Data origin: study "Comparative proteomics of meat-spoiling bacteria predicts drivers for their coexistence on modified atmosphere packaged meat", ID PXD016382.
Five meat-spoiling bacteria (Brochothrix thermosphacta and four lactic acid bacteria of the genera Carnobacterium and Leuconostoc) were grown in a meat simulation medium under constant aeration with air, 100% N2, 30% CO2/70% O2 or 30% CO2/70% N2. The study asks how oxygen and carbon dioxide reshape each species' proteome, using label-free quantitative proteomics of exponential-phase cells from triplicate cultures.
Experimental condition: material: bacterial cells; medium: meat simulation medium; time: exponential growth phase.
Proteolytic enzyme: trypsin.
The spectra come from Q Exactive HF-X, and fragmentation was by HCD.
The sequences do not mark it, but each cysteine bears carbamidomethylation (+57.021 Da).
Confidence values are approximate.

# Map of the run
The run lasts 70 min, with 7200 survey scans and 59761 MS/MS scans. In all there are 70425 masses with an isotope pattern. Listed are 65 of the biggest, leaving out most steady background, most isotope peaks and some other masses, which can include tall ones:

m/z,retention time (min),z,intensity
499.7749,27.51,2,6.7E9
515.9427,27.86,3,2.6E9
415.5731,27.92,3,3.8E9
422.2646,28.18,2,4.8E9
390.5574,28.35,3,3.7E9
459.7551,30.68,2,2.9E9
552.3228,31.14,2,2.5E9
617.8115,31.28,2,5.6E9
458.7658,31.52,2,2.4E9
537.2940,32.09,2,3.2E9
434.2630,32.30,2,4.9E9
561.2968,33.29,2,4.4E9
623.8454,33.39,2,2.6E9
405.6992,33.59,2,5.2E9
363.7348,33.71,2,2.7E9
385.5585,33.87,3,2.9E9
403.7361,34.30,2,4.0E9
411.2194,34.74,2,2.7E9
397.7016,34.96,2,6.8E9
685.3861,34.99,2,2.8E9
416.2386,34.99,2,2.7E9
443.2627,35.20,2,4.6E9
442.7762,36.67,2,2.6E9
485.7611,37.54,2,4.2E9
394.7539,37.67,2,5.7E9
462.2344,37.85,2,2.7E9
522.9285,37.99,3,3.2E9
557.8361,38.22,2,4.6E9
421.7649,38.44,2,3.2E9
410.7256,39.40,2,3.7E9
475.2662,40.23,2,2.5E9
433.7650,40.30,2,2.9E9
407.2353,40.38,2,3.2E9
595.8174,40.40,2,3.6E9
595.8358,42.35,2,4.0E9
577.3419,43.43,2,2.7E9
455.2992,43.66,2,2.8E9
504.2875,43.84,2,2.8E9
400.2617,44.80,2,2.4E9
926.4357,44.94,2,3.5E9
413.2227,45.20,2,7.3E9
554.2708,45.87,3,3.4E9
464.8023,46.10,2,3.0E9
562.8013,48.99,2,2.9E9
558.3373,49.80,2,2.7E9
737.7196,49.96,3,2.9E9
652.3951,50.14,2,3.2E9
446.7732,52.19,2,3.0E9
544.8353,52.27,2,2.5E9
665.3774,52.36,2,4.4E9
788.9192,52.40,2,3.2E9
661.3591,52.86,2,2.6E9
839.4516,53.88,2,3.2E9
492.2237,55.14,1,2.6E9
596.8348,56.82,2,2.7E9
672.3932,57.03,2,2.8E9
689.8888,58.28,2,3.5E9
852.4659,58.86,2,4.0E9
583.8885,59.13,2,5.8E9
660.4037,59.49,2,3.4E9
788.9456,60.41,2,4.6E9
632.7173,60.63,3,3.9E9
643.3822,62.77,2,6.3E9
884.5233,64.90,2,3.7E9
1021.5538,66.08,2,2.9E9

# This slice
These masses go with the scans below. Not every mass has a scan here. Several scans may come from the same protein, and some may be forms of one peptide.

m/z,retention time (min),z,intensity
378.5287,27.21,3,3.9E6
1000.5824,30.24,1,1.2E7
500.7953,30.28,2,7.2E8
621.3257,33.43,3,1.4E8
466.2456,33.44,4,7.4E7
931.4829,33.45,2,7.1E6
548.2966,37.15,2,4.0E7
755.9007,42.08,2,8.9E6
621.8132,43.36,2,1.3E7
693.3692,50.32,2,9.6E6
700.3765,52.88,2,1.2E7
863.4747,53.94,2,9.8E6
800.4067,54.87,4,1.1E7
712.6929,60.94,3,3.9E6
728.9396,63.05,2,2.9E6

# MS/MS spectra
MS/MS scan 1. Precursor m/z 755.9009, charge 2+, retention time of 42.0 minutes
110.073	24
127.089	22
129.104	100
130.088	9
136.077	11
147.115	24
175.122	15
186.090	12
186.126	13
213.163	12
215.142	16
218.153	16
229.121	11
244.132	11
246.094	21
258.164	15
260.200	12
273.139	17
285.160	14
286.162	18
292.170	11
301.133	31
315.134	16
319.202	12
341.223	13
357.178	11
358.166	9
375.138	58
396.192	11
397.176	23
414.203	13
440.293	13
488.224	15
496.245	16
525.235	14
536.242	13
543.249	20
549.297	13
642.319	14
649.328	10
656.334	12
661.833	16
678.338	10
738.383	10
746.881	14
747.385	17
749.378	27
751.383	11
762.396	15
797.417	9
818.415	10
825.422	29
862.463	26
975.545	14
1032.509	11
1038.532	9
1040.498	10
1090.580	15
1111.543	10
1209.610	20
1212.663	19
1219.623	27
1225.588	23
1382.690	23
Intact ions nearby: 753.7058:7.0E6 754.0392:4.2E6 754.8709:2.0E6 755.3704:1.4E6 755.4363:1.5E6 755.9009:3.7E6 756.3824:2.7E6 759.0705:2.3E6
Annotated peaks:
mz,ion
147.115,y1
218.153,y2
319.202,y3
549.297,y5
678.338,y6
749.378,y7
862.463,y8
975.545,y9
1090.580,y10
1219.623,y11
1382.690,y12
292.170,b2
536.242,b4
649.328,b5
129.104,y1-H2O
130.088,y1-NH3
747.385,parent-NH3 2+
358.166,EDL internal
136.077,imm Y
Peptide call: KYEDLLAETETAK
Estimated confidence: 90%
From: YceG-like family protein (CNY62_01910, A0A1D2KV89)
Another precursor seems to contribute: VWNADQGYESTLK/2 at m/z 755.87, with y2 260.200, y7 797.417, y9 1040.498, y10 1111.543, y11 1225.588

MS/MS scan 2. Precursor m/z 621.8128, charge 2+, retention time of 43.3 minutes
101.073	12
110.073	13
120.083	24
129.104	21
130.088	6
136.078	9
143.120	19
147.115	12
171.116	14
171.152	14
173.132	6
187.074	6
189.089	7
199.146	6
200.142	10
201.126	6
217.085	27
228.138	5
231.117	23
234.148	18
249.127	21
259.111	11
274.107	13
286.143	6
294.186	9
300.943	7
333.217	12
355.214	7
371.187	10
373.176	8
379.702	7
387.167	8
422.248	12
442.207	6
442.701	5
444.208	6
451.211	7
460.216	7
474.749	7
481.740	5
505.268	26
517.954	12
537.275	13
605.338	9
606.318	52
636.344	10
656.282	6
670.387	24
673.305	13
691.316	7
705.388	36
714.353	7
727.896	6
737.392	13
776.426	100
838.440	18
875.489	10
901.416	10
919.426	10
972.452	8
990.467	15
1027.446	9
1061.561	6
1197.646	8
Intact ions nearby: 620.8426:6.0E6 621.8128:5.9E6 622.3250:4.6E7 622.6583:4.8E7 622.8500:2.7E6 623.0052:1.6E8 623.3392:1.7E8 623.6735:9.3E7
Annotated peaks:
mz,ion
147.115,y1
294.186,y2
422.248,y4
537.275,y5
636.344,y6
737.392,y7
838.440,y8
129.104,y1-H2O
130.088,y1-NH3
474.749,y9-H2O 2+
259.111,b2-H2O
249.127,a2
101.073,imm Q
120.083,imm F
Peptide call: EFQTTVDGAFK
Estimated confidence: 99%
From: NEAT domain-containing protein (CNY62_10205, A0A291KHS3)
Another precursor seems to contribute: EFKDNGIDAVAVTGDVSK/3 at m/z 622.32, with y2 234.148, y3 333.217, y5 505.268, y6 606.318, b6 691.316, y7 705.388, y8 776.426, b8 919.426, b9 990.467, y11 1061.561

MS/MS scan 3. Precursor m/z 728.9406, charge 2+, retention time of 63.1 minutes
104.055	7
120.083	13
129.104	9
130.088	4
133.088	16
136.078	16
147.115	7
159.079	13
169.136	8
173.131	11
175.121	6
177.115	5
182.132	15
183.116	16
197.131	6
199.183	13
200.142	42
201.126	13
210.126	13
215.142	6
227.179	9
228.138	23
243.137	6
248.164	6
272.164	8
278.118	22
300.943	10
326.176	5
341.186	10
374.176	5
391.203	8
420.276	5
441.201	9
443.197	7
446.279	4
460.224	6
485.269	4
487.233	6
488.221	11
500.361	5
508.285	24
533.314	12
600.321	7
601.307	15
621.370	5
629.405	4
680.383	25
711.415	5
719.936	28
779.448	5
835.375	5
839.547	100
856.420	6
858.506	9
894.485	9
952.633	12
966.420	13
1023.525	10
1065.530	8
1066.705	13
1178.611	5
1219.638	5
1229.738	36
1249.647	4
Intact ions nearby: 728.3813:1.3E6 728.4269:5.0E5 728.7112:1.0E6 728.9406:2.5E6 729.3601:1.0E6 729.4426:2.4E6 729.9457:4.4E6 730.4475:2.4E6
Annotated peaks:
mz,ion
175.121,y1
500.361,y4
629.405,y5
839.547,y7
420.276,y7 2+
952.633,y8
1229.738,y10
228.138,b2
391.203,b3
210.126,b2-H2O
374.176,b3-NH3
487.233,b4-H2O
488.221,b4-NH3
600.321,b5-H2O
601.307,b5-NH3
200.142,a2
719.936,parent-H2O 2+
199.183,LL-CO internal
215.142,IE-CO internal
227.179,LL internal
243.137,IE internal
278.118,YN internal
136.078,imm Y
Peptide call: QVYNLPIELLVR
Estimated confidence: 99%
From: Probable cell division protein WhiA (whiA, A0A1D2LG25)
Another precursor seems to contribute: TGLSLADFEALCFHLPYTK/3 at m/z 728.38, with y1 147.115, b2 159.079, y2 248.164, b3 272.164, y4 508.285, y5 621.370, y8 1065.530

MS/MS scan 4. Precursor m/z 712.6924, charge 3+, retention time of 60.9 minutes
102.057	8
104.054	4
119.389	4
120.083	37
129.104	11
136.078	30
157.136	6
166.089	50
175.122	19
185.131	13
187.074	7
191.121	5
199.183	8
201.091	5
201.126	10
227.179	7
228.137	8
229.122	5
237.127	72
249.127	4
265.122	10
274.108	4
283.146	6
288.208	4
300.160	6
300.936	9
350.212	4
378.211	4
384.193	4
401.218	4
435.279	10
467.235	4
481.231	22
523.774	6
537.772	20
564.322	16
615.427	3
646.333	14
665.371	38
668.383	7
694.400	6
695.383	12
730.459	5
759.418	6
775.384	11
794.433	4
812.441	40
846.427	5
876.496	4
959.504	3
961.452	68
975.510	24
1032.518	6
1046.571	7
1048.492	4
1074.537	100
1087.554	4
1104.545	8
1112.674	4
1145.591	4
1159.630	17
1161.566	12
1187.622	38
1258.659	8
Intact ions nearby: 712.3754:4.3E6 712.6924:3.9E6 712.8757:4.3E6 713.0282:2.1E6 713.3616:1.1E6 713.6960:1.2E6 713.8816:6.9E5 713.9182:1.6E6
Annotated peaks:
mz,ion
175.122,y1
288.208,y2
435.279,y3
564.322,y4
665.371,y5
812.441,y6
975.510,y7
1104.545,y8
646.333,b6
759.418,b7
1032.518,b10
1161.566,b11
794.433,y6-H2O
187.074,DA internal
201.091,AE internal
201.126,IS internal
249.127,FT internal
274.108,ESG internal
102.057,imm E
104.054,imm M
120.083,imm F
136.078,imm Y
Peptide call: LKESGMISDAEYFTEFLR
Estimated confidence: 99%
From: YceG-like family protein (CNY62_01910, A0A1D2KV89)

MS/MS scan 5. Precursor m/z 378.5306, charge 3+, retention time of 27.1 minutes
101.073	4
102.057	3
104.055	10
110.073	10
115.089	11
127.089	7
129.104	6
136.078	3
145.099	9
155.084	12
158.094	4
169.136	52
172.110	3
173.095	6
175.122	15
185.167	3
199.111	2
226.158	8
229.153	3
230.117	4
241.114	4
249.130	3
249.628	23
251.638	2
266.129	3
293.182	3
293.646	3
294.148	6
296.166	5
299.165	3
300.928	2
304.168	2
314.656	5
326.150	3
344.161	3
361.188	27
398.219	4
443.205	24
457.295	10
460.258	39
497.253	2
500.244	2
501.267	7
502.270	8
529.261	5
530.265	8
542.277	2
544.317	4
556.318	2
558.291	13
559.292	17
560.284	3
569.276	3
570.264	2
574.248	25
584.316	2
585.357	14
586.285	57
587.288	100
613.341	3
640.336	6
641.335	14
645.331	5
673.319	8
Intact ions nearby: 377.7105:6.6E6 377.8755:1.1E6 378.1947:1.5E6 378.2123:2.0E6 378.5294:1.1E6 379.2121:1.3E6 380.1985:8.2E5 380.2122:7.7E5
Annotated peaks:
mz,ion
175.122,y1
304.168,y2
361.188,y3
460.258,y4
443.205,b4
574.248,b5
673.319,b6
158.094,y1-NH3
344.161,y3-NH3
102.057,imm E
104.055,imm M
Peptide call: GRNDMVVGER isolated at M+1
Estimated confidence: 85%
From: lipoate--protein ligase (lplJ, A0A1D2LUD1)

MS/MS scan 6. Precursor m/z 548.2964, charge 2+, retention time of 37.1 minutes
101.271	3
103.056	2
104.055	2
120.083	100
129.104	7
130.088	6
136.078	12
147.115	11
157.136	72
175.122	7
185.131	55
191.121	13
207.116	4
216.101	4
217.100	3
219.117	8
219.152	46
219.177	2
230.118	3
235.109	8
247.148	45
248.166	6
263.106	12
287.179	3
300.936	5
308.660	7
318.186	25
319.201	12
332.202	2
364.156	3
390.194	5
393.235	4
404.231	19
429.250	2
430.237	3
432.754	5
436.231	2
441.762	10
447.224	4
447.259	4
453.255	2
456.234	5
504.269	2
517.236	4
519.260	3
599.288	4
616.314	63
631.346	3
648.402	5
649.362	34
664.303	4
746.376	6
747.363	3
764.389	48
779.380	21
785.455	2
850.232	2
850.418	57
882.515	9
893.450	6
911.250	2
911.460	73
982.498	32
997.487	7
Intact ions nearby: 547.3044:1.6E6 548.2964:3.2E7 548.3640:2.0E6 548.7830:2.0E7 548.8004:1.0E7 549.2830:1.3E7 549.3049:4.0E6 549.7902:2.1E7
Annotated peaks:
mz,ion
147.115,y1
248.166,y2
319.201,y3
447.259,y4
649.362,y6
764.389,y7
911.460,y8
456.234,y8 2+
982.498,y9
185.131,b2
332.202,b3
129.104,y1-H2O
130.088,y1-NH3
429.250,y4-H2O
430.237,y4-NH3
631.346,y6-H2O
746.376,y7-H2O
747.363,y7-NH3
893.450,y8-H2O
157.136,a2
191.121,AF-CO internal
219.117,AF internal
230.118,TQ internal
235.109,FD-CO internal
263.106,FD internal
364.156,FDT internal
120.083,imm F
Peptide call: LAFDTTQATK
Estimated confidence: 99%
From: NEAT domain-containing protein (CNY62_10205, A0A291KHS3)
Another precursor seems to contribute: VFAYPDTQR/2 at m/z 548.78, with y1 175.122, b2 247.148, b3 318.186, y3 404.231, y4 519.260, y5 616.314, y6 779.380, y7 850.418, y8 997.487

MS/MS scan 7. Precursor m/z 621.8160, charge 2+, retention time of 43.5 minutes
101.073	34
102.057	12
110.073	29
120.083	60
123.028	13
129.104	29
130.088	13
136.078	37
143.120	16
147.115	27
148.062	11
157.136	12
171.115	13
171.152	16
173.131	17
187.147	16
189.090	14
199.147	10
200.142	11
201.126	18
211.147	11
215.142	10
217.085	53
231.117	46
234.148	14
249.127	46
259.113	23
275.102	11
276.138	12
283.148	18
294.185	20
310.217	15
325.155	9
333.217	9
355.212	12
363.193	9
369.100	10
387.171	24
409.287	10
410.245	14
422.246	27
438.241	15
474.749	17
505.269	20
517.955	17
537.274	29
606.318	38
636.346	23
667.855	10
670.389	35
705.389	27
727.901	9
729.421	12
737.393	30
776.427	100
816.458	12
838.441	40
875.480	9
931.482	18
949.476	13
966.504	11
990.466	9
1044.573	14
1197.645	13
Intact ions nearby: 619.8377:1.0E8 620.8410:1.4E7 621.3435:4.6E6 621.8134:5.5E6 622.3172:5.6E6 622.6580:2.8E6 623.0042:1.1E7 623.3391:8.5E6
The same precursor as scan 2 and at about the same time. The peaks in common include scan 2's y1, y2, y4, y5, y6, y7 and y8.
Annotated peaks:
mz,ion
147.115,y1
294.185,y2
422.246,y4
537.274,y5
636.346,y6
737.393,y7
838.441,y8
966.504,y9
129.104,y1-H2O
130.088,y1-NH3
949.476,y9-NH3
474.749,y9-H2O 2+
259.113,b2-H2O
387.171,b3-H2O
102.057,a1
249.127,a2
276.138,GAF internal
101.073,imm Q
120.083,imm F
Peptide call: EFQTTVDGAFK
Estimated confidence: 99%
From: NEAT domain-containing protein (CNY62_10205, A0A291KHS3)
Another precursor seems to contribute: EFKDNGIDAVAVTGDVSK/3 at m/z 622.32, with y2 234.148, y3 333.217, y5 505.269, y6 606.318, y7 705.389, y8 776.427, b9 990.466

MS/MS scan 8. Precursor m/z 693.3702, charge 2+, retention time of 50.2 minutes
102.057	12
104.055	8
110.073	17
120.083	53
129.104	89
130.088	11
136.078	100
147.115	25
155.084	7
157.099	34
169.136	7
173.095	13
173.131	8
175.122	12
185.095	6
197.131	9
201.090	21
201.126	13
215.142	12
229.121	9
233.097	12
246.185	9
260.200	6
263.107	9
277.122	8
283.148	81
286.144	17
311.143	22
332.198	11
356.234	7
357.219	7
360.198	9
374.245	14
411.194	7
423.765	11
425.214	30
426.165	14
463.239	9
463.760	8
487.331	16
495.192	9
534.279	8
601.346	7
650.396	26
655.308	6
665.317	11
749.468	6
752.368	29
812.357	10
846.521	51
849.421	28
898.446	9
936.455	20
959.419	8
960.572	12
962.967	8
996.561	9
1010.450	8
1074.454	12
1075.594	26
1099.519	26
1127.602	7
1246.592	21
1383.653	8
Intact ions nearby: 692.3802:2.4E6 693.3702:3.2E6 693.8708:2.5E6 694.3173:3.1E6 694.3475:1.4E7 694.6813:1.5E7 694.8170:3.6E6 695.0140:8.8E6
Annotated peaks:
mz,ion
147.115,y1
246.185,y2
374.245,y3
487.331,y4
650.396,y5
749.468,y6
846.521,y7
423.765,y7 2+
960.572,y8
1075.594,y9
311.143,b2
129.104,y1-H2O
130.088,y1-NH3
356.234,y3-H2O
357.219,y3-NH3
283.148,a2
169.136,PV-CO internal
197.131,PV internal
263.107,FD internal
360.198,PVY internal
601.346,PVYIQ internal
120.083,imm F
136.078,imm Y
Peptide call: YFDNPVYIQVK
Estimated confidence: 99%
From: NEAT domain-containing protein (CNY62_10205, A0A291KHS3)

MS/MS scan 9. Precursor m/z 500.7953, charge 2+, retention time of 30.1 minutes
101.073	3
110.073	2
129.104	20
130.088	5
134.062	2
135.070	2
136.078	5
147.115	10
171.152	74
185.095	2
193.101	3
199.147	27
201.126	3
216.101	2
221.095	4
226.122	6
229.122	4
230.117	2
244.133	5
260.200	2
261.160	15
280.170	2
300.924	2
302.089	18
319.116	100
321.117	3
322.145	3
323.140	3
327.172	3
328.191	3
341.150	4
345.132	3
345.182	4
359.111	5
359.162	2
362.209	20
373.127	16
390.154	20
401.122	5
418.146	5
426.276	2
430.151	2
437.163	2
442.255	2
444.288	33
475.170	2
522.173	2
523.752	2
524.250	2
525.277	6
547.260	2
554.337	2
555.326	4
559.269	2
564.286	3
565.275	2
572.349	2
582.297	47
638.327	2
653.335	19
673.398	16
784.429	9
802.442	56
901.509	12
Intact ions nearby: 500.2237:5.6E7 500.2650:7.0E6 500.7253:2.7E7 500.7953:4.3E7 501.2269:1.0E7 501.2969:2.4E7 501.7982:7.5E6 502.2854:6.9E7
Annotated peaks:
mz,ion
147.115,y1
260.200,y2
444.288,y4
572.349,y5
673.398,y6
802.442,y7
901.509,y8
199.147,b2
328.191,b3
129.104,y1-H2O
130.088,y1-NH3
426.276,y4-H2O
554.337,y5-H2O
555.326,y5-NH3
784.429,y7-H2O
442.255,y8-H2O 2+
171.152,a2
327.172,TQP internal
341.150,ETQ-H2O internal
359.162,ETQ internal
101.073,imm Q
Peptide call: VVETQPSIK
Estimated confidence: 99%
From: Elongation factor P (efp, A0A1D2LCJ3)

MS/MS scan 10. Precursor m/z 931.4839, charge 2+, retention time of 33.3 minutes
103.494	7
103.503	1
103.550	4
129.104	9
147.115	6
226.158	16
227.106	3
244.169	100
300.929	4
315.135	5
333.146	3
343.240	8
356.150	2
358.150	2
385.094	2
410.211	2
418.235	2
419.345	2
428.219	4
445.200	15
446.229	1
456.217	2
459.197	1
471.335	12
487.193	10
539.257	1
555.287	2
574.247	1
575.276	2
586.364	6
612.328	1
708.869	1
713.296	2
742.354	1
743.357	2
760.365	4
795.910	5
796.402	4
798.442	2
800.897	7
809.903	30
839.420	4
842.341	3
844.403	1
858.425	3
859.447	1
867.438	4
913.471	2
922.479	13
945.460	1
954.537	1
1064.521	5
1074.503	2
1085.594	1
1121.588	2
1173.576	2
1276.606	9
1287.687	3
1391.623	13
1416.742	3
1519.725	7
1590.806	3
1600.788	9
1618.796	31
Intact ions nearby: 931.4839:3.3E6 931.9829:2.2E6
Annotated peaks:
mz,ion
147.115,y1
244.169,y2
343.240,y3
471.335,y4
586.364,y5
798.442,y7
954.537,y8
1085.594,y9
1287.687,y11
1416.742,y12
708.869,y12 2+
859.447,y15 2+
333.146,b4
446.229,b5
575.276,b6
1064.521,b10
1276.606,b12
1391.623,b13
1519.725,b14
760.365,b14 2+
1618.796,b15
809.903,b15 2+
858.425,b16 2+
129.104,y1-H2O
226.158,y2-H2O
315.135,b4-H2O
428.219,b5-H2O
1600.788,b15-H2O
800.897,b15-H2O 2+
418.235,a5
1590.806,a15
922.479,parent-H2O 2+
456.217,PDDK internal
555.287,PDDKV internal
Peptide call: SGSTIETTMRPDDKVPK
Estimated confidence: 99%
From: Elongation factor P (efp, A0A1D2LCJ3)

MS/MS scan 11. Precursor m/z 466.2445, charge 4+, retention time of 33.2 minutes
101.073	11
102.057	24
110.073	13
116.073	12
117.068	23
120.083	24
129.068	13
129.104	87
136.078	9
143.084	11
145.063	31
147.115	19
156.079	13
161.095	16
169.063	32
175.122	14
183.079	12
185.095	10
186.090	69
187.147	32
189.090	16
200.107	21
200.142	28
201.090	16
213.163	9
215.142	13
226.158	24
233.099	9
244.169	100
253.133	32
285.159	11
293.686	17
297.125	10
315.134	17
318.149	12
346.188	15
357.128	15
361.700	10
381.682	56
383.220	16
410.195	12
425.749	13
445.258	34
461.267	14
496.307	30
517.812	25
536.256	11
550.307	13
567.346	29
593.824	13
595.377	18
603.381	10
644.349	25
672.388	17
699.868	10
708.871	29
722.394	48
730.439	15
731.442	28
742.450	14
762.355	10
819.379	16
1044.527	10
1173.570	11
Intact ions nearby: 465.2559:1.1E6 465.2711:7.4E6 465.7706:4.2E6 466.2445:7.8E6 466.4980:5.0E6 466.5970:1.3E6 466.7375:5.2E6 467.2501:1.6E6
Same neutral mass as scan 10, in a different charge state and at about the same time. The peaks in common include scan 10's y1, y2 and y12 2+.
Annotated peaks:
mz,ion
147.115,y1
244.169,y2
293.686,y5 2+
593.824,y10 2+
644.349,y11 2+
708.871,y12 2+
145.063,b2
129.104,y1-H2O
226.158,y2-H2O
699.868,y12-H2O 2+
315.134,b4-H2O
117.068,a2
102.057,imm E
Peptide call: SGSTIETTMRPDDKVPK
Estimated confidence: 90%
From: Elongation factor P (efp, A0A1D2LCJ3)
Another precursor seems to contribute: TSFVIAHR/2 at m/z 465.77, with y1 175.122, b2 189.090, y3 383.220, y4 496.307, y5 595.377, y6 742.450

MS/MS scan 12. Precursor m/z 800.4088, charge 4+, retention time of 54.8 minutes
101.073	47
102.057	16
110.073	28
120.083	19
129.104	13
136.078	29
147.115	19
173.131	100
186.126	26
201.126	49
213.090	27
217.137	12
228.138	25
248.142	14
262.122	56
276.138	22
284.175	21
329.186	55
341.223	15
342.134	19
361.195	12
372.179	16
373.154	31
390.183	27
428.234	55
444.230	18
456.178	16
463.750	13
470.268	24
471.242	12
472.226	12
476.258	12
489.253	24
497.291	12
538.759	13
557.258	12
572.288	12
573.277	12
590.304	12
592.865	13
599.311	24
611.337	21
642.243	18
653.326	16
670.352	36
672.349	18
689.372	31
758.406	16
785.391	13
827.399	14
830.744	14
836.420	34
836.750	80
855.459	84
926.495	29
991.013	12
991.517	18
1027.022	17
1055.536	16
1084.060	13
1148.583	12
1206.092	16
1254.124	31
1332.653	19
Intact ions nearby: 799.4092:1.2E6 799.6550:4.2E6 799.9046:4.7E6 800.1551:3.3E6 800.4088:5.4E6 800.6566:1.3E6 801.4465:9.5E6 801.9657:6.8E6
Annotated peaks:
mz,ion
147.115,y1
284.175,y2
497.291,y5
611.337,y6
758.406,y7
855.459,y8
428.234,y8 2+
926.495,y9
463.750,y9 2+
1055.536,y10
1332.653,y12
991.013,y18 2+
1254.124,y23 2+
836.420,y23 3+
201.126,b2
329.186,b3
476.258,b4
590.304,b5
689.372,b6
129.104,y1-H2O
572.288,b5-H2O
573.277,b5-NH3
672.349,b6-NH3
173.131,a2
213.090,PD internal
228.138,VQ internal
248.142,QF-CO internal
262.122,FN internal
276.138,QF internal
342.134,PDE internal
361.195,FNV internal
390.183,QFN internal
456.178,PDEN internal
489.253,VQFN internal
642.243,PDENAD internal
101.073,imm Q
102.057,imm E
110.073,imm H
120.083,imm F
136.078,imm Y
836.750,y23 3+ M+1
991.517,y18 2+ M+1
Peptide call: TVQFNVPDENADLLAHVNYEAPFNGGVHK isolated at M+3
Estimated confidence: 95%
From: NEAT domain-containing protein (CNY62_10205, A0A291KHS3)

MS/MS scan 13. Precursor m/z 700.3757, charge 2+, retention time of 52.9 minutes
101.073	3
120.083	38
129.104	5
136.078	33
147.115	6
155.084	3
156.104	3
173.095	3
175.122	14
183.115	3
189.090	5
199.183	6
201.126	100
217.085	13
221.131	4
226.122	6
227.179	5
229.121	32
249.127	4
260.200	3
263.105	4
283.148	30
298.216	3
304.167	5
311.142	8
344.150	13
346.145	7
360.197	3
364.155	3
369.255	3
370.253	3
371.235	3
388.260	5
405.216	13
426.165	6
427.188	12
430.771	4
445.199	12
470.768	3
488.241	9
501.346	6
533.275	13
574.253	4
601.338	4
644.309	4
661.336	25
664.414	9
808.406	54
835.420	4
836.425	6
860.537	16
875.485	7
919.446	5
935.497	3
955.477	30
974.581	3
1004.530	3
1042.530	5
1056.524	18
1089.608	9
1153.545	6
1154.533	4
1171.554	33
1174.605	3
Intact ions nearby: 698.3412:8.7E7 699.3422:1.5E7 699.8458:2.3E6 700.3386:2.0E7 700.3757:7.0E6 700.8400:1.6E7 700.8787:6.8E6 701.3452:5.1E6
Annotated peaks:
mz,ion
147.115,y1
260.200,y2
388.260,y3
501.346,y4
664.414,y5
860.537,y7
430.771,y7 2+
974.581,y8
1089.608,y9
311.142,b2
426.165,b3
129.104,y1-H2O
371.235,y3-NH3
283.148,a2
360.197,PVY internal
601.338,PVYIQ internal
101.073,imm Q
120.083,imm F
136.078,imm Y
Peptide call: YFDNPVYIQIK
Estimated confidence: 99%
From: NEAT domain-containing protein (CNY62_10205, A0A291KHS3)
Another precursor seems to contribute: DIDTFFQQTER/2 at m/z 700.34, with y1 175.122, b2 229.121, y2 304.167, b3 344.150, y3 405.216, b4 445.199, y4 533.275, y5 661.336, y6 808.406, y7 955.477, y8 1056.524, y9 1171.554

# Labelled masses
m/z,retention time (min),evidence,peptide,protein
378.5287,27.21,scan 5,GRNDMVVGER isolated at M+1,lplJ
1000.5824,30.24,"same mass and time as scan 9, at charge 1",VVETQPSIK,efp
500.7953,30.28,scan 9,VVETQPSIK,efp
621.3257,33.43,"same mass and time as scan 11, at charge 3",SGSTIETTMRPDDKVPK,efp
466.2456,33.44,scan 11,SGSTIETTMRPDDKVPK,efp
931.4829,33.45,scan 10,SGSTIETTMRPDDKVPK,efp
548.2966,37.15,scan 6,LAFDTTQATK,NEAT domain-containing protein (A0A291KHS3)
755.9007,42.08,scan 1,KYEDLLAETETAK,YceG-like family protein (A0A1D2KV89)
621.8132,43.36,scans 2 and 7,EFQTTVDGAFK,NEAT domain-containing protein (A0A291KHS3)
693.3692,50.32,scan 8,YFDNPVYIQVK,NEAT domain-containing protein (A0A291KHS3)
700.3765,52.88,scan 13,YFDNPVYIQIK,NEAT domain-containing protein (A0A291KHS3)
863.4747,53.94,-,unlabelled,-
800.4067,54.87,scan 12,TVQFNVPDENADLLAHVNYEAPFNGGVHK isolated at M+3,NEAT domain-containing protein (A0A291KHS3)
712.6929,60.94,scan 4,LKESGMISDAEYFTEFLR,YceG-like family protein (A0A1D2KV89)
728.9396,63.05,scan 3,QVYNLPIELLVR,whiA

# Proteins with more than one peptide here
- Scans 1 and 4: 2 peptides of YceG-like family protein (CNY62_01910, A0A1D2KV89). These scans cover residues 57-69 and 119-136 of its 168 residues.
- Scans 2, 6, 7, 8, 12 and 13: 5 peptides of NEAT domain-containing protein (CNY62_10205, A0A291KHS3). These scans cover residues 212-222, 240-250, 263-291, 298-307 and 352-362 of its 1474 residues.
- Scans 9, 10 and 11: 2 peptides of Elongation factor P (efp, A0A1D2LCJ3). These scans cover residues 46-62 and 133-141 of its 187 residues.